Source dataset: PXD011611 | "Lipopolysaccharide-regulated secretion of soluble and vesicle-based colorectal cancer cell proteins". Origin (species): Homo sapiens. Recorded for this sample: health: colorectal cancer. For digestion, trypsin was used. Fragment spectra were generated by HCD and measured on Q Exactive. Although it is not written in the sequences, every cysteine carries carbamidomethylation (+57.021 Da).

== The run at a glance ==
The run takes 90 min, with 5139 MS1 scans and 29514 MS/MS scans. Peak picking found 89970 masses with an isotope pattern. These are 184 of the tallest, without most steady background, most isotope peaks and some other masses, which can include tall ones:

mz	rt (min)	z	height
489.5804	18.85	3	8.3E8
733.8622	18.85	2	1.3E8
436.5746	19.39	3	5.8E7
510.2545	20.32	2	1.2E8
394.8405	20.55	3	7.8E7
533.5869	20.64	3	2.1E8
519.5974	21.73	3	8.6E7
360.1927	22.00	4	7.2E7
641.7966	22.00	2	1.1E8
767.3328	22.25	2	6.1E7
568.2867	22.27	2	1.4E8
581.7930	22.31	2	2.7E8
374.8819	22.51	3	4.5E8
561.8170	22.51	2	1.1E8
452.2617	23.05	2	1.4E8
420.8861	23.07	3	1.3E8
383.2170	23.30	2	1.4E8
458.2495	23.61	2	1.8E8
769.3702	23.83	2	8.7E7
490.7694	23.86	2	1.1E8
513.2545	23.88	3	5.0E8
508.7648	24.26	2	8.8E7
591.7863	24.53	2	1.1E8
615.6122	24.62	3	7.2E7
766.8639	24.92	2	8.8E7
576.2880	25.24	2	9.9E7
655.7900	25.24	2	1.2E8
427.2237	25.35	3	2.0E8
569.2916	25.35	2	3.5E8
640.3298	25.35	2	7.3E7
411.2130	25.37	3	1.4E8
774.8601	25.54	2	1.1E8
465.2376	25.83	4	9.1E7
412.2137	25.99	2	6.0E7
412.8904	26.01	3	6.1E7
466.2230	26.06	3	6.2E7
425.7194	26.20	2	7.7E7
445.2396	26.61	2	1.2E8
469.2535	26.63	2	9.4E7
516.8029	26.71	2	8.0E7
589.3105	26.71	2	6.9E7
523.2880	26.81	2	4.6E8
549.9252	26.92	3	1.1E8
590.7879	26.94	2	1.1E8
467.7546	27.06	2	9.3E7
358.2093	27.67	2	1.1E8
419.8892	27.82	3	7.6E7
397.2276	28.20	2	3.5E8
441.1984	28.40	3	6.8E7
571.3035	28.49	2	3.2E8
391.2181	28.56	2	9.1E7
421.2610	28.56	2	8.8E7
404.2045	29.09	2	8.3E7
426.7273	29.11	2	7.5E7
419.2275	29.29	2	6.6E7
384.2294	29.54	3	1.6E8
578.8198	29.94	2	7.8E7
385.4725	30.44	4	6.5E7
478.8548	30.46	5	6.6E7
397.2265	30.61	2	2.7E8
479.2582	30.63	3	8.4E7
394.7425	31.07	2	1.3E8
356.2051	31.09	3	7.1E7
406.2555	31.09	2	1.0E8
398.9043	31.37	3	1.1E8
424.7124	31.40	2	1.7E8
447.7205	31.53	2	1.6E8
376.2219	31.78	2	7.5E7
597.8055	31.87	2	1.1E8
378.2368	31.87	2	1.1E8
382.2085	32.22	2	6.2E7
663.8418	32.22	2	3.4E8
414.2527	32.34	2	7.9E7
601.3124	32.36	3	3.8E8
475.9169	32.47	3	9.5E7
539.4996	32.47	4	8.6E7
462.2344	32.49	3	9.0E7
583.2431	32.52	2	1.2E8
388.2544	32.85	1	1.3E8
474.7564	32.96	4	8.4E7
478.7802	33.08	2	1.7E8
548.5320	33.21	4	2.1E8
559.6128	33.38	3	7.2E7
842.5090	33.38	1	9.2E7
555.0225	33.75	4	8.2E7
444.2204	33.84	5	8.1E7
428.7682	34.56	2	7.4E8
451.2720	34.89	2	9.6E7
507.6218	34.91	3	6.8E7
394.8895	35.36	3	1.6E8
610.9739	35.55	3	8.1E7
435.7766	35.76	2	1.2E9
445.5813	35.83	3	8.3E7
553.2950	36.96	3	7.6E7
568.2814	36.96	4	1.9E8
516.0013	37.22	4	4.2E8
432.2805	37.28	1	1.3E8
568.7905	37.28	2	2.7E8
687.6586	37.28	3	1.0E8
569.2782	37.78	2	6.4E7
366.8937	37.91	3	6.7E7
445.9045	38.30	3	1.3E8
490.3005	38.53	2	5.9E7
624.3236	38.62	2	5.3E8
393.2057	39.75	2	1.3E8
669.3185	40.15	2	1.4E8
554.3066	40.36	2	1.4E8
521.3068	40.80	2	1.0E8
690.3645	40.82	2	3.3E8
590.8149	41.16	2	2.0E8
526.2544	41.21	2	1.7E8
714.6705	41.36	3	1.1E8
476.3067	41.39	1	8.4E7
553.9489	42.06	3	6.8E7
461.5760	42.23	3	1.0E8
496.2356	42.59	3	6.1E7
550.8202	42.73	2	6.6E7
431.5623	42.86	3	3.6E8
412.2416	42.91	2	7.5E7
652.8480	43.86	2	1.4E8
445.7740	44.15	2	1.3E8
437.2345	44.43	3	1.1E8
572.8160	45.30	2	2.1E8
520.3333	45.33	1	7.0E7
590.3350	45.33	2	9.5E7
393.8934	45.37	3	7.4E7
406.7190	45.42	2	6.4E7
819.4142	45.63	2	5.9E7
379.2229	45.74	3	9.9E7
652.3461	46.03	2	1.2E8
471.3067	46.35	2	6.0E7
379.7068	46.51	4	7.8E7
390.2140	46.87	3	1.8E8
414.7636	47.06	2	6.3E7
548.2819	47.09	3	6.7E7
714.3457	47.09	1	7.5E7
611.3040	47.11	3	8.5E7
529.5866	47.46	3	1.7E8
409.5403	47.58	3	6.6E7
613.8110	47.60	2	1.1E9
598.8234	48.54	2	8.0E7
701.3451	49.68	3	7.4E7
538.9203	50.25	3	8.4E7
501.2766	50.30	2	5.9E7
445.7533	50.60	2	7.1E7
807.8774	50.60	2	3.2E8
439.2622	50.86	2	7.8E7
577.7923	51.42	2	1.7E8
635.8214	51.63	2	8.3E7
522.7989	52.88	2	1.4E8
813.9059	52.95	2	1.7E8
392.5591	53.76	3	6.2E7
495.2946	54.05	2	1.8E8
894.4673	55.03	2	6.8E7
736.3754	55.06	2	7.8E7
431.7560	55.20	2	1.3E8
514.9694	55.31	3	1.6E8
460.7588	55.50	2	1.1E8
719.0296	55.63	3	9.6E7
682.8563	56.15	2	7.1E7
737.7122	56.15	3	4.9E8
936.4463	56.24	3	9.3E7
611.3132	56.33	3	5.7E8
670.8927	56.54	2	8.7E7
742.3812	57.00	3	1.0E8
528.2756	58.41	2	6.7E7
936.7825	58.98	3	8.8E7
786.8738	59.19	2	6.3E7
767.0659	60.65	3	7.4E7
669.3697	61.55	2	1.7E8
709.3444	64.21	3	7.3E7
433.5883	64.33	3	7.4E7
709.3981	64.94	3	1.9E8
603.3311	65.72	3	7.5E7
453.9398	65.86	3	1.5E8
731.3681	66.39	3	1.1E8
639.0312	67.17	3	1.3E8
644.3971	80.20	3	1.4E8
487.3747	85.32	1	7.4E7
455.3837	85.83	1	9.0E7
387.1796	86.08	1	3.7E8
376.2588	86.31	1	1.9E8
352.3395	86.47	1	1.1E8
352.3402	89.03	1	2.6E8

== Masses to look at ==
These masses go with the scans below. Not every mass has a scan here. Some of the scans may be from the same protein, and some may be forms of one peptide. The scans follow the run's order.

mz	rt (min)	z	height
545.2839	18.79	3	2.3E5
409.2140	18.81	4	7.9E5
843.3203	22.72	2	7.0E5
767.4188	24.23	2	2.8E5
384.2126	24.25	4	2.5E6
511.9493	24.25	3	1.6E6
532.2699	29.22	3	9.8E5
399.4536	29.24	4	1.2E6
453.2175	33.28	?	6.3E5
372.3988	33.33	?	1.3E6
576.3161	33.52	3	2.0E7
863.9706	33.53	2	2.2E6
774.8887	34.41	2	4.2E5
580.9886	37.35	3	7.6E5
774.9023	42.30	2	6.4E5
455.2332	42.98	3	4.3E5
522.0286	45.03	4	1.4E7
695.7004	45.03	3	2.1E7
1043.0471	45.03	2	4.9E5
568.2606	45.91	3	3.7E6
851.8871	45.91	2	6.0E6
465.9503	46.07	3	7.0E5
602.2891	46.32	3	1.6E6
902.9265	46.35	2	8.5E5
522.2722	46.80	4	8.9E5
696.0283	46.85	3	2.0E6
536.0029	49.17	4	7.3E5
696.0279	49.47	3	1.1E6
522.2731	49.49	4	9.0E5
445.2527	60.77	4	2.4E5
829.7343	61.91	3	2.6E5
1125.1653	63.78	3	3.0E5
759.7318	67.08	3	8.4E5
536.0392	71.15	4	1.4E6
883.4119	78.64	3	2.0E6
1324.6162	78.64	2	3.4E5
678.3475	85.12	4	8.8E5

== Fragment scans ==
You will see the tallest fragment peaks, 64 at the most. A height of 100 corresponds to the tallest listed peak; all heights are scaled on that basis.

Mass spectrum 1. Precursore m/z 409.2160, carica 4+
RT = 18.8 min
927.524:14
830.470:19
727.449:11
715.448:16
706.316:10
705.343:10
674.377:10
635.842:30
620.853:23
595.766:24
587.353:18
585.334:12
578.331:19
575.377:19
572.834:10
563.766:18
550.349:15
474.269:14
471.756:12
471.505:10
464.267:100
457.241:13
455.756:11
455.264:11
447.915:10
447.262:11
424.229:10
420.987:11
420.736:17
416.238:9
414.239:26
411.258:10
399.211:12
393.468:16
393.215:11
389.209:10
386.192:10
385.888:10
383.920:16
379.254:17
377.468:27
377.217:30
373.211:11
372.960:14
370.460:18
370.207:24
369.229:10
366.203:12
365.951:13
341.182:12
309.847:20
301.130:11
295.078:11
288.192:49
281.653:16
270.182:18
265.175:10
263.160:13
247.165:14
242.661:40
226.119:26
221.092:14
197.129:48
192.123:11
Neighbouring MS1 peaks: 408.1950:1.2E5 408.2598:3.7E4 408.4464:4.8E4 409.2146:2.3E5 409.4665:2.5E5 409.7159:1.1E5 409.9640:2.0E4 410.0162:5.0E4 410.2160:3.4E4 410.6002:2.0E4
Best hit: M(+15.99)M(+15.99)VANKPDKIQQAK - 0.99
Peak labels: [(295.078, "b2"), (309.847, "y8³⁺"), (341.182, "int. KPD"), (370.207, "int. IQQ"), (393.215, "prec-CH4SO⁴⁺"), (393.468, "prec-CH4SO⁴⁺ isotope"), (414.239, "y11³⁺"), (447.262, "y12³⁺"), (455.264, "y8-H2O²⁺"), (455.756, "y8-NH3²⁺"), (457.241, "y4-NH3"), (464.267, "y8²⁺"), (474.269, "y4"), (585.334, "y10²⁺"), (587.353, "y5"), (620.853, "y11²⁺"), (715.448, "y6"), (830.470, "y7"), (927.524, "y8")]

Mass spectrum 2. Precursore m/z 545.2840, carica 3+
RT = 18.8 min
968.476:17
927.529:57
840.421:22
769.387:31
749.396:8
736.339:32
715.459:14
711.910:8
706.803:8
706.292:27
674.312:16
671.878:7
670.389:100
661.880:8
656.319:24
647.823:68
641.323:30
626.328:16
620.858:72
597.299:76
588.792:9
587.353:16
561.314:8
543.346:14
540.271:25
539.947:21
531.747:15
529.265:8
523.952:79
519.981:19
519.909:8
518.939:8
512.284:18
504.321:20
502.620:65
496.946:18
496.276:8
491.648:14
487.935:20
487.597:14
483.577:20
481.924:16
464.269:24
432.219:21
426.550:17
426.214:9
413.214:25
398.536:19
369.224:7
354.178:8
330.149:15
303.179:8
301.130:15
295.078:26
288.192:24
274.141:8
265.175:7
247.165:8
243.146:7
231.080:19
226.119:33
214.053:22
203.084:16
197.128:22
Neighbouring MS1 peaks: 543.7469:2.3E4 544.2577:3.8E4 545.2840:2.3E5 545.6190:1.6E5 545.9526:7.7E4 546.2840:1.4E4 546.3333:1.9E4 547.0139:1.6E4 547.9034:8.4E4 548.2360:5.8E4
The same neutral mass as scan 1, at another charge and at about the same time. Shared peaks include that scan's b2, y5, y8, y8²⁺ and y11²⁺.
Best hit: M(+15.99)M(+15.99)VANKPDKIQQAK - 0.90
Peak labels: [(231.080, "b2-CH4SO"), (295.078, "b2"), (330.149, "b3-CH4SO"), (464.269, "y8²⁺"), (496.276, "y13³⁺"), (523.952, "prec-CH4SO³⁺"), (587.353, "y5"), (620.858, "y11²⁺"), (661.880, "y12-NH3²⁺"), (670.389, "y12²⁺"), (927.529, "y8")]

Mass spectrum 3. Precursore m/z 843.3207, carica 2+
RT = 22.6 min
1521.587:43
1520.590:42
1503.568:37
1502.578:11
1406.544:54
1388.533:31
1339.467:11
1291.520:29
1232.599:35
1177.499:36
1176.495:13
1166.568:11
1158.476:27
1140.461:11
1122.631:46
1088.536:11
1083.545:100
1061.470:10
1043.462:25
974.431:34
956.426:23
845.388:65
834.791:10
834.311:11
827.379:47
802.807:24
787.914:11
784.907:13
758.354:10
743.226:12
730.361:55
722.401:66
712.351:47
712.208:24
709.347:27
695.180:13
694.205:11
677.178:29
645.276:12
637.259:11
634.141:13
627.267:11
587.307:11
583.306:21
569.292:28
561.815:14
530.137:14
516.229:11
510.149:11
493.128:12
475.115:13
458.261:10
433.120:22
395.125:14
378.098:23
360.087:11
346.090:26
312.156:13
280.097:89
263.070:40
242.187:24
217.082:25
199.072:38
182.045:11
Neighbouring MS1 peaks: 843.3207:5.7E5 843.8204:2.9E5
Best hit: ESLKEE(+14.02)DESDDDNM(+15.99) - 0.80; ESLKE(+14.02)EDESDDDNM(+15.99) - 0.10
These differ only in where the modification sits.
Peak labels, assuming the first: [(199.072, "b2-H2O"), (217.082, "b2"), (242.187, "int. LK"), (263.070, "y2-NH3"), (280.097, "y2"), (312.156, "b3-H2O"), (346.090, "int. DDD"), (378.098, "y3-NH3"), (395.125, "y3"), (433.120, "int. SDDD"), (458.261, "b4"), (493.128, "y4-NH3"), (510.149, "y4"), (516.229, "int. KEE(+14.02)D"), (569.292, "b5-H2O"), (587.307, "b5"), (637.259, "b11-H2O²⁺"), (694.205, "y6-H2O"), (695.180, "y6-NH3"), (712.208, "y6"), (712.351, "b6-H2O"), (730.361, "b6"), (827.379, "b7-H2O"), (834.311, "prec-H2O²⁺"), (845.388, "b7"), (956.426, "b8-H2O"), (974.431, "b8"), (1043.462, "b9-H2O"), (1061.470, "b9"), (1158.476, "b10-H2O"), (1176.495, "b10"), (1291.520, "b11"), (1388.533, "b12-H2O"), (1406.544, "b12"), (1502.578, "b13-H2O"), (1503.568, "b13-NH3"), (1520.590, "b13"), (1521.587, "b13 isotope")]

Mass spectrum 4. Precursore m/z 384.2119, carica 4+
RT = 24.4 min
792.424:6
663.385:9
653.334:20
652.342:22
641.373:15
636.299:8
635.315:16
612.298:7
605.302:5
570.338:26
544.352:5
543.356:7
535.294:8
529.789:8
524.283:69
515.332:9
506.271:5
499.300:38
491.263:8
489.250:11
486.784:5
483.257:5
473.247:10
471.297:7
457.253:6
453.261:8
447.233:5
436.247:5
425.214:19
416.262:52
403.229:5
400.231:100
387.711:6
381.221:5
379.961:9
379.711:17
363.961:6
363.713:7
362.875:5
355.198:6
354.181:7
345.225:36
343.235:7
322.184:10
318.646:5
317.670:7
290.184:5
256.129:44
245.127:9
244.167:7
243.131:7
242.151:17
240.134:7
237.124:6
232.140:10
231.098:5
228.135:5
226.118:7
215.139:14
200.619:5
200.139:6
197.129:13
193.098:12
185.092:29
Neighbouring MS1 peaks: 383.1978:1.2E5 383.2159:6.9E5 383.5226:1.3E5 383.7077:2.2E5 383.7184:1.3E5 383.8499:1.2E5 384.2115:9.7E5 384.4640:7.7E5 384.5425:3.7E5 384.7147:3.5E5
Best hit: QAAKTEIEKLQM(+15.99)K - 0.90
Peak labels: [(379.711, "prec-H2O⁴⁺"), (379.961, "prec-NH3⁴⁺"), (381.221, "b4-H2O"), (387.711, "y6-H2O²⁺"), (453.261, "y7²⁺"), (483.257, "b5-NH3"), (491.263, "b9-H2O²⁺"), (535.294, "y4"), (612.298, "b6-NH3"), (663.385, "y5"), (792.424, "y6")]

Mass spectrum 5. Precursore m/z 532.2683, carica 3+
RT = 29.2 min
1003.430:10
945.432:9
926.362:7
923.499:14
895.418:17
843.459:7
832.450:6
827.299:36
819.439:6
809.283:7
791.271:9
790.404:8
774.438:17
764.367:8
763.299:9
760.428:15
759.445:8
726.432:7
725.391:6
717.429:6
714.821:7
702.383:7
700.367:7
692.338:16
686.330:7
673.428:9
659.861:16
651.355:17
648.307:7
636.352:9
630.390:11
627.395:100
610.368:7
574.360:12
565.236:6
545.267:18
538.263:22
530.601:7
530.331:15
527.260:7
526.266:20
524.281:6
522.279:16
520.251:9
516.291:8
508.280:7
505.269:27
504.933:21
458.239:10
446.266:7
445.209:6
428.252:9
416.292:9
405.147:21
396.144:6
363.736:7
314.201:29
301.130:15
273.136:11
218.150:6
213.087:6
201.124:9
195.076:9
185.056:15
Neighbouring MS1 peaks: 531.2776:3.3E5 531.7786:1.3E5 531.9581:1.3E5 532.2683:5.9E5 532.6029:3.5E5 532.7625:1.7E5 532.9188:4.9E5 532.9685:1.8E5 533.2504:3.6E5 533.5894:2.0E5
Best hit: EM(+15.99)TCRDIVKEVAK - 0.99
Peak labels: [(201.124, "y2-NH3"), (213.087, "b2-CH4SO"), (218.150, "y2"), (396.144, "b6-H2O²⁺"), (405.147, "b6²⁺"), (428.252, "y4-H2O"), (446.266, "y4"), (526.266, "prec-H2O³⁺"), (574.360, "y5"), (651.355, "y11-NH3²⁺"), (659.861, "y11²⁺"), (673.428, "y6"), (791.271, "b6-H2O"), (809.283, "b6"), (1003.430, "b8-H2O")]

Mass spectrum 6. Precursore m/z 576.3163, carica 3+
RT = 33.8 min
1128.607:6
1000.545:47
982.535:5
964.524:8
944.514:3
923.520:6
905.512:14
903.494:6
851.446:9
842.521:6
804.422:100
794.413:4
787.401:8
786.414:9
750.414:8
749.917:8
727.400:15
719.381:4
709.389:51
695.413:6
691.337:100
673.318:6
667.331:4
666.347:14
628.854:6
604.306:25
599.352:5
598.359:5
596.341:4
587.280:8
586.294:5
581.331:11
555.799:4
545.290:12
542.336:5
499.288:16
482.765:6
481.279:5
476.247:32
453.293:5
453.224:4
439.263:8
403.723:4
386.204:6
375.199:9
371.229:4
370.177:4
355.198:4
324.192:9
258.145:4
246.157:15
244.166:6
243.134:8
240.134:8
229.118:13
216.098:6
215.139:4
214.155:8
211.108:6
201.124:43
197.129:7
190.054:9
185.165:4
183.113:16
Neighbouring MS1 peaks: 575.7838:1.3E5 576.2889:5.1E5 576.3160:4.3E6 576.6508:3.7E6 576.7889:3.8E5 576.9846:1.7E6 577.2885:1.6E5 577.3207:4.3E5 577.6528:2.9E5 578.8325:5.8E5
Best hit: EVLEKQPVLSQTEAR - 0.99
Peak labels: [(197.129, "int. PV"), (201.124, "a2"), (211.108, "b2-H2O"), (215.139, "int. LE-CO"), (216.098, "int. SQ"), (229.118, "b2"), (240.134, "int. EK-H2O"), (243.134, "int. LE"), (246.157, "y2"), (258.145, "int. EK"), (324.192, "b3-H2O"), (355.198, "b6-H2O²⁺"), (371.229, "int. LEK"), (375.199, "y3"), (386.204, "int. EKQ"), (403.723, "b7-H2O²⁺"), (476.247, "y4"), (499.288, "int. LEKQ"), (555.799, "y10-H2O²⁺"), (581.331, "b5-H2O"), (586.294, "y5-H2O"), (587.280, "y5-NH3"), (604.306, "y5"), (628.854, "y11²⁺"), (691.337, "y6"), (709.389, "b6-H2O"), (727.400, "b6"), (749.917, "y13²⁺"), (750.414, "y13²⁺ isotope"), (786.414, "y7-H2O"), (787.401, "y7-NH3"), (804.422, "y7"), (903.494, "y8"), (905.512, "b8-H2O"), (923.520, "b8"), (982.535, "y9-H2O"), (1000.545, "y9"), (1128.607, "y10")]

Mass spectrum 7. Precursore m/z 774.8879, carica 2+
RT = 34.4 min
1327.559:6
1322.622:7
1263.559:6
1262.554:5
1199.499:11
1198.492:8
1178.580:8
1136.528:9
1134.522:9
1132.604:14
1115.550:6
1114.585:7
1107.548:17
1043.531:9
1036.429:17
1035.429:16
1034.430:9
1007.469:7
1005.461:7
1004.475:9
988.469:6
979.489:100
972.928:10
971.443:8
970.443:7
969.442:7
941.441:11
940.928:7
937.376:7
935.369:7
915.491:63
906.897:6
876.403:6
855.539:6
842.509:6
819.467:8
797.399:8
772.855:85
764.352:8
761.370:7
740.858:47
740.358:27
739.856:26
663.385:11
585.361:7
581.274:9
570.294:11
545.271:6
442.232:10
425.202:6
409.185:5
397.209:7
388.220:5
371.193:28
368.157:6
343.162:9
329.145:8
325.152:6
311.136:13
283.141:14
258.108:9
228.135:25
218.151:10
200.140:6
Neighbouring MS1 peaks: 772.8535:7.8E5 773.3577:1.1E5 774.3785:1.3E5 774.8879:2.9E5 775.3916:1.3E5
Best hit: LNE(+14.02)AQPSTIATSM(+15.99)R - 0.40; another sequence or form - 0.60
Peak labels: [(200.140, "a2"), (228.135, "b2"), (311.136, "int. NE(+14.02)A-H2O"), (325.152, "int. E(+14.02)AQ-H2O"), (329.145, "int. NE(+14.02)A"), (343.162, "int. E(+14.02)AQ"), (371.193, "b3"), (409.185, "y3"), (425.202, "b4-NH3"), (442.232, "b4"), (545.271, "y10-H2O²⁺"), (570.294, "b5"), (581.274, "y5"), (915.491, "y9-CH4SO"), (979.489, "y9"), (1107.548, "y10"), (1114.585, "y11-CH4SO"), (1178.580, "y11")]

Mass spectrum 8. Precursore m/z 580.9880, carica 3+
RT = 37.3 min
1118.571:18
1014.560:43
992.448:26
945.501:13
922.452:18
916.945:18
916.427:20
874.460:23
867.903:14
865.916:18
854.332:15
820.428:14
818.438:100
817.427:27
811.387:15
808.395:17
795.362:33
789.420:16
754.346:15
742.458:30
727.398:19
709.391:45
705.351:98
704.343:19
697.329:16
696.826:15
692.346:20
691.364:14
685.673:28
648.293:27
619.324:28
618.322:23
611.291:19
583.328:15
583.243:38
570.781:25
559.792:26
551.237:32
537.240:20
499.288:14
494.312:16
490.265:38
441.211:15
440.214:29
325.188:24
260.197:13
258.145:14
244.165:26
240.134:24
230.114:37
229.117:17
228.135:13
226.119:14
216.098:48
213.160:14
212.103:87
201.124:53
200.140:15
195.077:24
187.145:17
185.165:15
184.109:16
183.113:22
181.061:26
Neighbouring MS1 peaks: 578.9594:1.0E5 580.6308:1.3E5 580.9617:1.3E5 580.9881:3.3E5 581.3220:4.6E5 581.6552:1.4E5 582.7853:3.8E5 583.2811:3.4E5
Best hit: EVLEKQPVLSQTE(+14.02)AR - 0.35; another sequence or form - 0.65
Peak labels: [(201.124, "a2"), (229.117, "b2"), (325.188, "int. QPV"), (490.265, "y4"), (499.288, "int. LEKQ"), (618.322, "y5"), (705.351, "y6"), (709.391, "b6-H2O"), (727.398, "b6"), (818.438, "y7"), (1014.560, "y9")]

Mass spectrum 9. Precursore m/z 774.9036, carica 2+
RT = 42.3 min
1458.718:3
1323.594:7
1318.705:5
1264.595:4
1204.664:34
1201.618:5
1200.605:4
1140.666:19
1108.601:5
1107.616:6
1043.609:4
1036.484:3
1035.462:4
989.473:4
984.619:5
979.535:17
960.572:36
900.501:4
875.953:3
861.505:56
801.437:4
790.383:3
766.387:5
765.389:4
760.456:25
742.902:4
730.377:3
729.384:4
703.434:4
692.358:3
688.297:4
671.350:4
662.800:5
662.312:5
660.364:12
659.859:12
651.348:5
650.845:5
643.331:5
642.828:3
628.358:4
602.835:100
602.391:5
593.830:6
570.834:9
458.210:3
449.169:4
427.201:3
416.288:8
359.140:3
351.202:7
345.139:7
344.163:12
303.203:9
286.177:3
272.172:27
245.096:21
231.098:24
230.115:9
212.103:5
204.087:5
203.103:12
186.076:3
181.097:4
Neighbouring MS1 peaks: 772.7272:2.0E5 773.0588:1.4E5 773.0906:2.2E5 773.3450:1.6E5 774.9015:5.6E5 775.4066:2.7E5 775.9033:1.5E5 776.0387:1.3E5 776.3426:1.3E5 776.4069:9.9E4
Best hit: TQ(+0.98)NPM(+15.99)VTGTSVLGVK - 0.90; TQNPM(+15.99)VTGTSVLGVK via the M+1 peak - 0.05
A deamidated peptide is hard to tell from a heavier isotope of the unmodified one.
Peak labels, assuming the first: [(203.103, "a2"), (212.103, "int. NP"), (231.098, "b2"), (245.096, "int. PM(+15.99)"), (286.177, "y3-NH3"), (303.203, "y3"), (344.163, "int. PM(+15.99)V"), (345.139, "b3"), (359.140, "int. NPM(+15.99)"), (416.288, "y4"), (458.210, "int. NPM(+15.99)V"), (570.834, "y12-CH4SO²⁺"), (593.830, "y12-H2O²⁺"), (602.391, "y6"), (602.835, "y12²⁺"), (650.845, "y13-H2O²⁺"), (651.348, "y13-NH3²⁺"), (659.859, "y13²⁺"), (660.364, "y13²⁺ isotope"), (688.297, "b6"), (703.434, "y7"), (742.902, "prec-CH4SO²⁺"), (760.456, "y8"), (766.387, "prec-NH3²⁺"), (861.505, "y9"), (960.572, "y10"), (1043.609, "y11-CH4SO"), (1107.616, "y11"), (1140.666, "y12-CH4SO"), (1204.664, "y12"), (1318.705, "y13")]

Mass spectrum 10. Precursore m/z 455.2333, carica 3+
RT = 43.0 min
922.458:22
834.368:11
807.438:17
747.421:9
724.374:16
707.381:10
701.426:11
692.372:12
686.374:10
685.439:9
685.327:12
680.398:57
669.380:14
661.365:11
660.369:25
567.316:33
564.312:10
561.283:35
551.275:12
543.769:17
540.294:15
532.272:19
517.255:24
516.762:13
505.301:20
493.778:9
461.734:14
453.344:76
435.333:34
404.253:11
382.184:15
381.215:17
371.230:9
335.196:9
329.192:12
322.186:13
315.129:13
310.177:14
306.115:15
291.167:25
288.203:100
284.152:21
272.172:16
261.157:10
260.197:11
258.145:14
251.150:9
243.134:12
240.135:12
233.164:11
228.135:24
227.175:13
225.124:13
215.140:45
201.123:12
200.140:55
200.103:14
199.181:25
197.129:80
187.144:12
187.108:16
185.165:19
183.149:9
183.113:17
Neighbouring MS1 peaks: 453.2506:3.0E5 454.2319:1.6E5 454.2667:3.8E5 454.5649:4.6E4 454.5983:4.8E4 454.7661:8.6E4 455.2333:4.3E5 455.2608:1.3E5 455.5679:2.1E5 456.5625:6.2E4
Best hit: EIAQDFKT(+27.99)DLR - 0.90
Peak labels: [(215.140, "a2"), (225.124, "b2-H2O"), (243.134, "b2"), (288.203, "y2"), (315.129, "int. AQD"), (461.734, "y7²⁺"), (516.762, "y8-H2O²⁺"), (517.255, "y8-NH3²⁺"), (532.272, "y4"), (561.283, "y9²⁺"), (660.369, "y5"), (807.438, "y6"), (922.458, "y7")]

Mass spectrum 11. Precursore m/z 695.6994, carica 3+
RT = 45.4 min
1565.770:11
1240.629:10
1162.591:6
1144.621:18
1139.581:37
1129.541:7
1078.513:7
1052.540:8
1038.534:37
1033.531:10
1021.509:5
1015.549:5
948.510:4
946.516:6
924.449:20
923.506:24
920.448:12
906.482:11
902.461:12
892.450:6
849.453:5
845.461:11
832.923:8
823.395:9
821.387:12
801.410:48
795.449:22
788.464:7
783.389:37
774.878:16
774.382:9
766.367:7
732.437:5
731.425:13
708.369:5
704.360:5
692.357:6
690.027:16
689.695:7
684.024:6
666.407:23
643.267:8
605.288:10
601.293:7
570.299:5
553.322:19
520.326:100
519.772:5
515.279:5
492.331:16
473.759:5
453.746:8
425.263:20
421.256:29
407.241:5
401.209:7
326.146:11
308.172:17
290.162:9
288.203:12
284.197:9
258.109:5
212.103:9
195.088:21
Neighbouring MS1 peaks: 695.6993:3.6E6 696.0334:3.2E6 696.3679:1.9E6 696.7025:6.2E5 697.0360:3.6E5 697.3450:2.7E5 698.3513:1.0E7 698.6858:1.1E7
Best hit: HGLLVPNNTTDQELQHIR - 0.99
Peak labels: [(195.088, "b2"), (212.103, "int. PN"), (258.109, "int. QE"), (284.197, "int. GLL"), (288.203, "y2"), (290.162, "b3-H2O"), (308.172, "b3"), (326.146, "int. PNN"), (421.256, "b4"), (425.263, "y3"), (453.746, "y7-NH3²⁺"), (473.759, "b9²⁺"), (492.331, "a5"), (515.279, "b10-H2O²⁺"), (519.772, "y8²⁺"), (520.326, "b5"), (553.322, "y4"), (570.299, "y9²⁺"), (643.267, "int. PNNTTD"), (666.407, "y5"), (689.695, "prec-H2O³⁺"), (690.027, "prec-NH3³⁺"), (731.425, "b7"), (774.382, "y13-H2O²⁺"), (774.878, "y13-NH3²⁺"), (783.389, "y13²⁺"), (795.449, "y6"), (832.923, "y14²⁺"), (845.461, "b8"), (906.482, "y7-NH3"), (923.506, "y7"), (946.516, "b9"), (1021.509, "y8-NH3"), (1038.534, "y8"), (1139.581, "y9"), (1162.591, "b11"), (1240.629, "y10"), (1565.770, "y13")]

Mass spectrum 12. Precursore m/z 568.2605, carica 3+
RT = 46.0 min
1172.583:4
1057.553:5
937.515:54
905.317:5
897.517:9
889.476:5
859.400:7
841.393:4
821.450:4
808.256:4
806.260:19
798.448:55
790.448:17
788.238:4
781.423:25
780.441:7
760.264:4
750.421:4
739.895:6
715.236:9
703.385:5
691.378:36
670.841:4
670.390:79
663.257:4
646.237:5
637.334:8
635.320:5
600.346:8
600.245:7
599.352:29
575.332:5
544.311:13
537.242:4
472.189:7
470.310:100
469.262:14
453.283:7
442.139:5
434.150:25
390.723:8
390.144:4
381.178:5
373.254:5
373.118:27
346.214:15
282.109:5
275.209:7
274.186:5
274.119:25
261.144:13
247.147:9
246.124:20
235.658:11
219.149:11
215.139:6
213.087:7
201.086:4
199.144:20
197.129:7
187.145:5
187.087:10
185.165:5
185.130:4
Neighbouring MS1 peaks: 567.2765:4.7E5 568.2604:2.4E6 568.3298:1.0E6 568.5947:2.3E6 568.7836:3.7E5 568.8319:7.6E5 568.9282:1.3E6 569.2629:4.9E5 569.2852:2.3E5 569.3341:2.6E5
Best hit: SWCPDCVQAEPVVR - 0.99
Peak labels: [(197.129, "int. PV"), (201.086, "int. AE"), (213.087, "int. PD"), (235.658, "y4²⁺"), (246.124, "a2"), (274.119, "b2"), (274.186, "y2"), (373.118, "int. CPD"), (373.254, "y3"), (390.723, "y7-H2O²⁺"), (434.150, "b3"), (453.283, "y4-NH3"), (470.310, "y4"), (472.189, "int. PDCV"), (599.352, "y5"), (600.245, "int. PDCVQ"), (635.320, "y11²⁺"), (646.237, "b5"), (670.390, "y6"), (780.441, "y7-H2O"), (781.423, "y7-NH3"), (798.448, "y7"), (806.260, "b6"), (897.517, "y8"), (1057.553, "y9"), (1172.583, "y10")]
Probable co-eluting peptide: VVFVFGPDKK/2 at m/z 568.33, with b2 199.144, y2 275.209, b3 346.214, y5 544.311, y6 691.378, y7 790.448, y8 937.515

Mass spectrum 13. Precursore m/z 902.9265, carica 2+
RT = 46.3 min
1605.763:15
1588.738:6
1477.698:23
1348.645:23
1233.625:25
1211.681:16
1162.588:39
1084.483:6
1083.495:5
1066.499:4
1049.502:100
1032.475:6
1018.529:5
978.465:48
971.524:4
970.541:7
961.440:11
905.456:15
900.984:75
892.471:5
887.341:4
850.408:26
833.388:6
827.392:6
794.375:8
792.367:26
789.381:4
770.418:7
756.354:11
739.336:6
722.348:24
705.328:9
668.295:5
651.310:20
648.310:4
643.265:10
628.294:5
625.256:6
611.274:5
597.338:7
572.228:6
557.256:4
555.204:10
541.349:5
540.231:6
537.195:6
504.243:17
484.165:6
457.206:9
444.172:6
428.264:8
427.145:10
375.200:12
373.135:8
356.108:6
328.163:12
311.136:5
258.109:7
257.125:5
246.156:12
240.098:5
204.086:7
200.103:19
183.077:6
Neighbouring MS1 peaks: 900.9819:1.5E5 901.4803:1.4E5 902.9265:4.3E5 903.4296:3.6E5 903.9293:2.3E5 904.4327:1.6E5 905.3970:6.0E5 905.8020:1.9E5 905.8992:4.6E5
Best hit: AQQEDALAQQAFEEAR - 0.99
Peak labels: [(183.077, "b2-NH3"), (200.103, "b2"), (240.098, "int. QE-H2O"), (246.156, "y2"), (257.125, "int. QQ"), (258.109, "int. QE"), (311.136, "b3-NH3"), (328.163, "b3"), (373.135, "int. QED"), (375.200, "y3"), (444.172, "int. QEDA"), (457.206, "b4"), (504.243, "y4"), (555.204, "b5-NH3"), (572.228, "b5"), (625.256, "b6-H2O"), (643.265, "b6"), (651.310, "y5"), (705.328, "y6-NH3"), (722.348, "y6"), (756.354, "b7"), (794.375, "y14-H2O²⁺"), (827.392, "b8"), (833.388, "y7-NH3"), (850.408, "y7"), (961.440, "y8-NH3"), (978.465, "y8"), (1032.475, "y9-NH3"), (1049.502, "y9"), (1162.588, "y10"), (1233.625, "y11"), (1348.645, "y12"), (1477.698, "y13"), (1588.738, "y14-NH3"), (1605.763, "y14")]

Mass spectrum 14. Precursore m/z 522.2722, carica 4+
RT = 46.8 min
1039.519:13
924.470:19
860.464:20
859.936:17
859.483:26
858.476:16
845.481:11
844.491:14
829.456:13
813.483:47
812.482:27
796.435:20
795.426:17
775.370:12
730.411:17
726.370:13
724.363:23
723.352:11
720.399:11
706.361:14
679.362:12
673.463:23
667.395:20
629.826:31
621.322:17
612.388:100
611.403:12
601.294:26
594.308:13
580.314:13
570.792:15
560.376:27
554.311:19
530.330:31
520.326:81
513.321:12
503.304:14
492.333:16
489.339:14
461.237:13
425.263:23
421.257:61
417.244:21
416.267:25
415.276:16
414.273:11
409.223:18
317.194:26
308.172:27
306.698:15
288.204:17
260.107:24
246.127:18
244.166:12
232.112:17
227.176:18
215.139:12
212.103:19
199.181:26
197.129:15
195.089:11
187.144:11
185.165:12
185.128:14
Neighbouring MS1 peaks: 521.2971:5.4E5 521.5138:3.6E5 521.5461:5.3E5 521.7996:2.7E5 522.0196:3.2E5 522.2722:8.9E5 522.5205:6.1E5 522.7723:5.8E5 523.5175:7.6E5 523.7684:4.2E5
Relative to scan 11, the neutral mass is about 0.98 Da heavier. The peaks in common include scan 11's b2, b3, b4, b5, y2 and y3. Moved by the same mass, divided by the ion's charge: scan 11's y4 to 554.311, y5 to 667.395, y6 to 796.435, y8 to 1039.519, y9²⁺ to 570.792.
Best hit: HGLLVPNNTTDQELQ(+0.98)HIR - 0.99
Peak labels: [(195.089, "b2"), (288.204, "y2"), (308.172, "b3"), (421.257, "b4"), (425.263, "y3"), (492.333, "a5"), (520.326, "b5"), (554.311, "y4"), (570.792, "y9²⁺"), (667.395, "y5"), (775.370, "y13-NH3²⁺"), (796.435, "y6"), (1039.519, "y8")]

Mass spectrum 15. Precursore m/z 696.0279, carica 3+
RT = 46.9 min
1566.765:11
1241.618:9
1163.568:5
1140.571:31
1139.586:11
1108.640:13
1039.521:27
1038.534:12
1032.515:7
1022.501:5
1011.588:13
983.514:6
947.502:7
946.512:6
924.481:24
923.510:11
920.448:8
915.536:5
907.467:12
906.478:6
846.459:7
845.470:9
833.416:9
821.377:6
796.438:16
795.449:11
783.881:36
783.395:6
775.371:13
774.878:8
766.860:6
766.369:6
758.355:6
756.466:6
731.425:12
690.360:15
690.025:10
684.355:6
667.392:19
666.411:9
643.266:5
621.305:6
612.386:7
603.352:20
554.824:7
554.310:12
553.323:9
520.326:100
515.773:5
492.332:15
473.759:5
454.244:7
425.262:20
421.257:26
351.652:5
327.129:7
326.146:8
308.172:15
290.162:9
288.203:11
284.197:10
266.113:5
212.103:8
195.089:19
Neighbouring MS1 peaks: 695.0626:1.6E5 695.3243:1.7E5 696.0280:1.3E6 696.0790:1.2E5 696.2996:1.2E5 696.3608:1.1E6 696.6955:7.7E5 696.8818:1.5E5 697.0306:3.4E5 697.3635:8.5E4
Same neutral mass as scan 14, in a different charge state and at about the same time. Shared peaks include scan 14's b4, b5, y2, y3, y4, y5, y6 and y8.
Best hit: HGLLVPNNTTDQELQ(+0.98)HIR - 0.85; HGLLVPNNTTDQ(+0.98)ELQHIR - 0.10
These differ only in where the modification sits.
Peak labels, assuming the first: [(195.089, "b2"), (212.103, "int. PN"), (284.197, "int. GLL"), (288.203, "y2"), (290.162, "b3-H2O"), (308.172, "b3"), (326.146, "int. PNN"), (421.257, "b4"), (425.262, "y3"), (454.244, "y7-NH3²⁺"), (473.759, "b9²⁺"), (492.332, "a5"), (515.773, "b10-NH3²⁺"), (520.326, "b5"), (554.310, "y4"), (621.305, "y10²⁺"), (643.266, "int. PNNTTD"), (667.392, "y5"), (690.025, "prec-H2O³⁺"), (690.360, "prec-NH3³⁺"), (731.425, "b7"), (774.878, "y13-H2O²⁺"), (775.371, "y13-NH3²⁺"), (783.881, "y13²⁺"), (796.438, "y6"), (833.416, "y14²⁺"), (845.470, "b8"), (906.478, "y7-H2O"), (907.467, "y7-NH3"), (924.481, "y7"), (946.512, "b9"), (1022.501, "y8-NH3"), (1039.521, "y8"), (1140.571, "y9"), (1241.618, "y10"), (1566.765, "y13")]

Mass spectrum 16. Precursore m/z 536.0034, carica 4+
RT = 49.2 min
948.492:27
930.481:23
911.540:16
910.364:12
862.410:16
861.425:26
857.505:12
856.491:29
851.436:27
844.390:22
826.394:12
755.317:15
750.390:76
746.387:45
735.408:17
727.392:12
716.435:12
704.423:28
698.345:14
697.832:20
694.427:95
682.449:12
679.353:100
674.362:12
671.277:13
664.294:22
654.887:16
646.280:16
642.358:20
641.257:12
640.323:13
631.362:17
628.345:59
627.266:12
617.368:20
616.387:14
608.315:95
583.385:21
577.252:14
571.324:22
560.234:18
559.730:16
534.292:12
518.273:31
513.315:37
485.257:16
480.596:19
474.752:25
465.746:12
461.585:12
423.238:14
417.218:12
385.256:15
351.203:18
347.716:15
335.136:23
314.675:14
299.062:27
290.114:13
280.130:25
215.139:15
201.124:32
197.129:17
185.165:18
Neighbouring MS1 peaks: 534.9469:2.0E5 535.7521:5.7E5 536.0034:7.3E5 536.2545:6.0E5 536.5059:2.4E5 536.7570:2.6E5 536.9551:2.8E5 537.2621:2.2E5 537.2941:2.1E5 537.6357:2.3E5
Best hit: not identified

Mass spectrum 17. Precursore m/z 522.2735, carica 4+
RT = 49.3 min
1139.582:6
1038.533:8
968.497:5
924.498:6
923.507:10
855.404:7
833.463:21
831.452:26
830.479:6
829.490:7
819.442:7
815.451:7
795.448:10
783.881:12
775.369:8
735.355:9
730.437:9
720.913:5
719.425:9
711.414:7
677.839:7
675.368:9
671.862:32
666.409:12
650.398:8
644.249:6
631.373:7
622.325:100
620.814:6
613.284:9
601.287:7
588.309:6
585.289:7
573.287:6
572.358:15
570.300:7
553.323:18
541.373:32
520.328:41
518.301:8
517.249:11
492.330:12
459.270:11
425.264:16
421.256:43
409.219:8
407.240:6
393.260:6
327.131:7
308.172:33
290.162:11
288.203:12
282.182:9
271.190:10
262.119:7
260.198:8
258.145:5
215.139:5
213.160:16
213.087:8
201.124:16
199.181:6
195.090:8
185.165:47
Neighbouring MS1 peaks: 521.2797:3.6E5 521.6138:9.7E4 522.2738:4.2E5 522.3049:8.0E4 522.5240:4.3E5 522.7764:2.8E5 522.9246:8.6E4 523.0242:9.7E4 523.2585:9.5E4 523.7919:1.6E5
The same neutral mass as scan 15, at another charge, but 2 min later. A modification may sit on another residue here, which would move the fragments between the two sites. The peaks in common include scan 15's b2, b3, b4, b5, y2, y3 and y13²⁺.
Best hit: HGLLVPN(+0.98)NTTDQELQHIR - 0.85; HGLLVPNN(+0.98)TTDQELQHIR - 0.10
These differ only in where the modification sits.
Peak labels, assuming the first: [(195.090, "b2"), (288.203, "y2"), (290.162, "b3-H2O"), (308.172, "b3"), (327.131, "int. PN(+0.98)N"), (393.260, "a4"), (421.256, "b4"), (425.264, "y3"), (492.330, "a5"), (520.328, "b5"), (553.323, "y4"), (570.300, "y9²⁺"), (573.287, "b11-H2O²⁺"), (620.814, "y10²⁺"), (644.249, "int. PN(+0.98)NTTD"), (666.409, "y5"), (677.839, "y11²⁺"), (735.355, "y12²⁺"), (775.369, "y13-NH3²⁺"), (783.881, "y13²⁺"), (795.448, "y6"), (923.507, "y7"), (1038.533, "y8"), (1139.582, "y9")]

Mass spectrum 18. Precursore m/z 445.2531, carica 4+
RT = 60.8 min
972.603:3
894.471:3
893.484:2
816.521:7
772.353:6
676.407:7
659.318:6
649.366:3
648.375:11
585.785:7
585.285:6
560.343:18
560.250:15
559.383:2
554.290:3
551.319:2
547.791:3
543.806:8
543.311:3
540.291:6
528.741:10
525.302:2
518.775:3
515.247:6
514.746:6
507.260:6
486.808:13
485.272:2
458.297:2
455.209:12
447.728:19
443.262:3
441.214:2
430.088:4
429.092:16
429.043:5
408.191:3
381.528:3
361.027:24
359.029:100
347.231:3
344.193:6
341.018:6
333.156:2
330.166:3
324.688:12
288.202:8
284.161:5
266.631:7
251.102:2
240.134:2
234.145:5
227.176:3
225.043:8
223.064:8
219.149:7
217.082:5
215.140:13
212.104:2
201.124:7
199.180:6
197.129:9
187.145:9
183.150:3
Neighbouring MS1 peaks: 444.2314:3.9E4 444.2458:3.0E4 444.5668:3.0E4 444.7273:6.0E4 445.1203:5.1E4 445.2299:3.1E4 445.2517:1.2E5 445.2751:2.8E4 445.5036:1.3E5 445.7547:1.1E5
Best hit: CKDGVVFGVEKLVLSK - 0.99
Peak labels: [(215.140, "y4-NH3²⁺"), (234.145, "y2"), (330.166, "b6²⁺"), (347.231, "y3"), (458.297, "y8²⁺"), (486.808, "y9²⁺"), (559.383, "y5"), (560.250, "b5"), (560.343, "y10²⁺"), (659.318, "b6"), (816.521, "y7"), (972.603, "y9")]

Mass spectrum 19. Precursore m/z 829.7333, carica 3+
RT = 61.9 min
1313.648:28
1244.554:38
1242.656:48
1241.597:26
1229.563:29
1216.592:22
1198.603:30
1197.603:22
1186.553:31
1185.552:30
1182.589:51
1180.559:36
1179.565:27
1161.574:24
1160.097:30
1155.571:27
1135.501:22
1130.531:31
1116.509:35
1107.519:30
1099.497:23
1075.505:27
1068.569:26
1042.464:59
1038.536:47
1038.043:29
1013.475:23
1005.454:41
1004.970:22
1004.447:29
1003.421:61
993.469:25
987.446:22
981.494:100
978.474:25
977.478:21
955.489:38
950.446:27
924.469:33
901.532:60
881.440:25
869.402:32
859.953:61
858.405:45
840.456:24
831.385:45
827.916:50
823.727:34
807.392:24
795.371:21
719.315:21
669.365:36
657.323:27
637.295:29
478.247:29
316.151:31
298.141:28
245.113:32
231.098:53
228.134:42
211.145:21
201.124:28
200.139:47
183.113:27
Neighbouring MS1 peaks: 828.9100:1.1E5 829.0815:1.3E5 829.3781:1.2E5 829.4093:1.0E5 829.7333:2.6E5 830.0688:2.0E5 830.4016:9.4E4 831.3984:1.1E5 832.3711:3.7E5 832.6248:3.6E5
Best hit: QVLGQM(+15.99)VIDEELLGDGHSYS(+27.99)PR - 0.20; QVLGQM(+15.99)VIDEELLGDGHS(+27.99)YSPR - 0.20; another sequence or form - 0.60
These differ only in where the modification sits.
Peak labels, assuming the first: [(200.139, "a2"), (228.134, "b2"), (637.295, "y5"), (823.727, "prec-H2O³⁺"), (858.405, "y15²⁺"), (1003.421, "y9"), (1116.509, "y10"), (1130.531, "y20²⁺")]

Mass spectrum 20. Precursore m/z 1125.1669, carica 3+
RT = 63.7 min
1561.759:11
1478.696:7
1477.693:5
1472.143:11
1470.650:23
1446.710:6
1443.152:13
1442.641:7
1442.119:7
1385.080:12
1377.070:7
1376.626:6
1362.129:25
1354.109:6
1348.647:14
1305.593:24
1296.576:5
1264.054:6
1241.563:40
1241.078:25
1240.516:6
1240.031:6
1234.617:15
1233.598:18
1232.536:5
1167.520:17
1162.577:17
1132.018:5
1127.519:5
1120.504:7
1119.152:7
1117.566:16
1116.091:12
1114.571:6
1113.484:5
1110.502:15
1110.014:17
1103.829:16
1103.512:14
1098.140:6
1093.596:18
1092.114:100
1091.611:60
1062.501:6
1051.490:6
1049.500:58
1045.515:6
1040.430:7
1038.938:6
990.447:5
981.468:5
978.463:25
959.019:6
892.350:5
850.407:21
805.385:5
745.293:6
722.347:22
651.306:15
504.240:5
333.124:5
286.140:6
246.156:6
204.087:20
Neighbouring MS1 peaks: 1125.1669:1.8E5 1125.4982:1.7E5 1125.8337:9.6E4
Best hit: LDGM(+15.99)GCLEFDEERAQQEDALAQQAFEEAR via the M+1 peak - 0.99
Peak labels: [(246.156, "y2"), (286.140, "b3"), (504.240, "y4"), (651.306, "y5"), (722.347, "y6"), (745.293, "b7-H2O"), (850.407, "y7"), (892.350, "b8"), (978.463, "y8"), (1045.515, "y18²⁺"), (1049.500, "y9"), (1110.014, "y19²⁺"), (1119.152, "prec-NH3³⁺"), (1162.577, "y10"), (1167.520, "y20²⁺"), (1232.536, "y21-NH3²⁺"), (1233.598, "y11"), (1241.078, "y21²⁺"), (1296.576, "y22-H2O²⁺"), (1305.593, "y22²⁺"), (1348.647, "y12"), (1362.129, "y23²⁺"), (1442.119, "y24²⁺"), (1470.650, "y25²⁺"), (1477.693, "y13"), (1478.696, "y13 isotope")]

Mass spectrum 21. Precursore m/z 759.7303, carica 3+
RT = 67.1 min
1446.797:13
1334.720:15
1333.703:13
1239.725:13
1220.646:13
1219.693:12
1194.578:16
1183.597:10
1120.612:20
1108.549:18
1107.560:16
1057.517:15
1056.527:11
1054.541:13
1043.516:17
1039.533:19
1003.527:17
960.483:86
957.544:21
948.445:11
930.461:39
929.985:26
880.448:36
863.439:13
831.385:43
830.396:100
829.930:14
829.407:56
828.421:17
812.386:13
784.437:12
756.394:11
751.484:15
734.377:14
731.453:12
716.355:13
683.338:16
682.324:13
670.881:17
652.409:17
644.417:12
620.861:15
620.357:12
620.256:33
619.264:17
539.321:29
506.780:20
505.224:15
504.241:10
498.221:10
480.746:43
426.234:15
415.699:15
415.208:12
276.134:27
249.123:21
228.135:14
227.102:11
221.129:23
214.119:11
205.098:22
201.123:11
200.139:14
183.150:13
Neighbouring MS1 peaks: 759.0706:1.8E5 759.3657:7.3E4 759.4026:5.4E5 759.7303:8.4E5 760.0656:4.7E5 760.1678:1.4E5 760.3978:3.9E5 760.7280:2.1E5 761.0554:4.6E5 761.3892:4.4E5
Best hit: SPQLILVNM(+15.99)ASFPECTAAAIK - 0.90
Peak labels: [(214.119, "int. AAA"), (426.234, "b4"), (480.746, "y9²⁺"), (539.321, "b5"), (652.409, "b6"), (734.377, "y7"), (751.484, "b7"), (863.439, "y8"), (960.483, "y9"), (1107.560, "y10"), (1194.578, "y11")]

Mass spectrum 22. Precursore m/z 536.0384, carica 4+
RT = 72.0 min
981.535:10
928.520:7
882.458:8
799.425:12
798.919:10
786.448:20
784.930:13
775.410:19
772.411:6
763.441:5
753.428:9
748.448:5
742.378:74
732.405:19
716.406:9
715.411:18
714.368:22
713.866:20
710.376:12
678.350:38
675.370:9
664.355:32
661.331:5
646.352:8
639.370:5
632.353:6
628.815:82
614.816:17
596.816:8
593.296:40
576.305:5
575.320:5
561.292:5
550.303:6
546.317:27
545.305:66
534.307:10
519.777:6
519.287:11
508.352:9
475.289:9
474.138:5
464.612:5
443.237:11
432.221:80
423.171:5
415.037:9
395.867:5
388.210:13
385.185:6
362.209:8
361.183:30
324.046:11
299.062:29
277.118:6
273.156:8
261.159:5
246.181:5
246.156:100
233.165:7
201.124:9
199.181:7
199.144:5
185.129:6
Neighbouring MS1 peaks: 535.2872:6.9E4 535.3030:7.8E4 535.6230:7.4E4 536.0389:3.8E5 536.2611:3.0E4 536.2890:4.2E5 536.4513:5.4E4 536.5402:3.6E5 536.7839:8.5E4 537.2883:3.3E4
Best hit: LFNVDRHVGM(+15.99)AVAGLLADAR - 0.99
Peak labels: [(185.129, "int. LA"), (233.165, "a2"), (246.156, "y2"), (261.159, "b2"), (273.156, "y5²⁺"), (361.183, "y3"), (395.867, "b10³⁺"), (432.221, "y4"), (519.777, "b9²⁺"), (545.305, "y5"), (593.296, "b10²⁺"), (628.815, "b11²⁺"), (678.350, "b12²⁺"), (713.866, "b13²⁺"), (714.368, "b13²⁺ isotope"), (715.411, "y7"), (742.378, "b14²⁺"), (786.448, "y8"), (798.919, "b15²⁺"), (799.425, "b15²⁺ isotope"), (882.458, "b7"), (981.535, "b8")]

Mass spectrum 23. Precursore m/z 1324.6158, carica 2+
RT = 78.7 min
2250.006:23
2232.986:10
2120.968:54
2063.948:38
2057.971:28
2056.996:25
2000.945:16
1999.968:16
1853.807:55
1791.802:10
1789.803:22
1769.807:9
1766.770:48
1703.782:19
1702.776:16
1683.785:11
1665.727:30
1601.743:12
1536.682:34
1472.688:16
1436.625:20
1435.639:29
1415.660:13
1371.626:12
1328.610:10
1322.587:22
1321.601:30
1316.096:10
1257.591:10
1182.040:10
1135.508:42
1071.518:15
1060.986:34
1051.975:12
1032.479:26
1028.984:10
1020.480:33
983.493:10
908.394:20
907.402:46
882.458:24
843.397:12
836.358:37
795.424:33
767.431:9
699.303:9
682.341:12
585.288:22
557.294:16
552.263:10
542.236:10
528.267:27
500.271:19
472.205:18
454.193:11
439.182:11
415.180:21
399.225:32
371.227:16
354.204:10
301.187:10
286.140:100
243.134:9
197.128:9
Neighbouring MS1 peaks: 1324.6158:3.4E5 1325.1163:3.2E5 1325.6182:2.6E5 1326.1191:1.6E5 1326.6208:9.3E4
Best hit: GVEIEGPLSTETNWDIAHM(+15.99)ISGFE - 0.99
Peak labels: [(243.134, "int. EI"), (286.140, "b3"), (371.227, "a4"), (399.225, "b4"), (439.182, "y4"), (500.271, "a5"), (528.267, "b5"), (552.263, "y5"), (557.294, "a6"), (585.288, "b6"), (682.341, "b7"), (699.303, "y6"), (767.431, "a8"), (795.424, "b8"), (836.358, "y7"), (843.397, "y8-CH4SO"), (882.458, "b9"), (907.402, "y8"), (983.493, "b10"), (1020.480, "y9"), (1028.984, "y19-CH4SO²⁺"), (1032.479, "y18²⁺"), (1051.975, "y19-H2O²⁺"), (1060.986, "y19²⁺"), (1071.518, "y10-CH4SO"), (1135.508, "y10"), (1182.040, "y21²⁺"), (1257.591, "y11-CH4SO"), (1316.096, "prec-NH3²⁺"), (1321.601, "y11"), (1371.626, "y12-CH4SO"), (1435.639, "y12"), (1472.688, "y13-CH4SO"), (1536.682, "y13"), (1665.727, "y14"), (1702.776, "y15-CH4SO"), (1703.782, "y15-CH4SO isotope"), (1766.770, "y15"), (1789.803, "y16-CH4SO"), (1853.807, "y16"), (2063.948, "y18"), (2120.968, "y19"), (2232.986, "y20-NH3"), (2250.006, "y20")]

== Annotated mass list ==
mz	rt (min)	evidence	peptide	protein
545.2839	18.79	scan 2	M(+15.99)M(+15.99)VANKPDKIQQAK	SNX2
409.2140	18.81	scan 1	M(+15.99)M(+15.99)VANKPDKIQQAK	SNX2
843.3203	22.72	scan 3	ESLKEE(+14.02)DESDDDNM(+15.99) (site uncertain)	PSMA3
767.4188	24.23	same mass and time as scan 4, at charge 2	QAAKTEIEKLQM(+15.99)K	PSMA3
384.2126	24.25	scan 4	QAAKTEIEKLQM(+15.99)K	PSMA3
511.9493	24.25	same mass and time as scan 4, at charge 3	QAAKTEIEKLQM(+15.99)K	PSMA3
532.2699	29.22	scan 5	EM(+15.99)TCRDIVKEVAK	PSMA3
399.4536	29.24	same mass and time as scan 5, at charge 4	EM(+15.99)TCRDIVKEVAK	PSMA3
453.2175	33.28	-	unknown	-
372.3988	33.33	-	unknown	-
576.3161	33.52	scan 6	EVLEKQPVLSQTEAR	PSMB4
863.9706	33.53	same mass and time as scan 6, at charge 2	EVLEKQPVLSQTEAR	PSMB4
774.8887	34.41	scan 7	LNE(+14.02)AQPSTIATSM(+15.99)R (only a guess)	EIF6, if the peptide is right
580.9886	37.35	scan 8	EVLEKQPVLSQTE(+14.02)AR (only a guess)	PSMB4, if the peptide is right
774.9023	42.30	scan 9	TQ(+0.98)NPM(+15.99)VTGTSVLGVK	PSMB4
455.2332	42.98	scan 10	EIAQDFKT(+27.99)DLR	H3-3A (or a close relative)
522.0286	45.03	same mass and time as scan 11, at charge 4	HGLLVPNNTTDQELQHIR	EIF6
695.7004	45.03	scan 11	HGLLVPNNTTDQELQHIR	EIF6
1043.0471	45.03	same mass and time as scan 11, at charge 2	HGLLVPNNTTDQELQHIR	EIF6
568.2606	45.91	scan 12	SWCPDCVQAEPVVR	TXNDC17
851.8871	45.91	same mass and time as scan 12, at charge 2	SWCPDCVQAEPVVR	TXNDC17
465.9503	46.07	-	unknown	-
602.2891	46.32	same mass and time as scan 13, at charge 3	AQQEDALAQQAFEEAR	CBFB
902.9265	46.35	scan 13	AQQEDALAQQAFEEAR	CBFB
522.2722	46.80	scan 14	HGLLVPNNTTDQELQ(+0.98)HIR	EIF6
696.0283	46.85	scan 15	HGLLVPNNTTDQELQ(+0.98)HIR (site uncertain)	EIF6
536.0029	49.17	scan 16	unknown	-
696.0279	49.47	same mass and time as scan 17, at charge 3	HGLLVPN(+0.98)NTTDQELQHIR (site uncertain)	EIF6
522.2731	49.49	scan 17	HGLLVPN(+0.98)NTTDQELQHIR (site uncertain)	EIF6
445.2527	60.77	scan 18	CKDGVVFGVEKLVLSK	PSMA3
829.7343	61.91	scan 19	QVLGQM(+15.99)VIDEELLGDGHSYS(+27.99)PR (only a guess)	PSMB4, if the peptide is right
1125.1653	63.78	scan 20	LDGM(+15.99)GCLEFDEERAQQEDALAQQAFEEAR via the M+1 peak	CBFB
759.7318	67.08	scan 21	SPQLILVNM(+15.99)ASFPECTAAAIK	MRRF
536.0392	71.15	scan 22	LFNVDRHVGM(+15.99)AVAGLLADAR	PSMA3
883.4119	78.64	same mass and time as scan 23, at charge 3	GVEIEGPLSTETNWDIAHM(+15.99)ISGFE	PSMB4
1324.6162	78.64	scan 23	GVEIEGPLSTETNWDIAHM(+15.99)ISGFE	PSMB4
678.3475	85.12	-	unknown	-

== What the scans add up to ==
- Scans 3, 4, 5, 18 and 22: 5 peptides of Proteasome subunit alpha type-3 (PSMA3, P25788). These scans cover residues 42-57, 67-86, 171-196 and 242-255 of its 255 residues.
- Scans 6, 9 and 23: 3 peptides of Proteasome subunit beta type-4 (PSMB4, P28070). These scans cover residues 46-60, 197-211 and 241-264 of its 264 residues. Scans 8 and 19 may belong here too.
- Scans 13 and 20: 2 peptides of Core-binding factor subunit beta (CBFB, Q13951). These scans cover residues 119-147 of its 182 residues.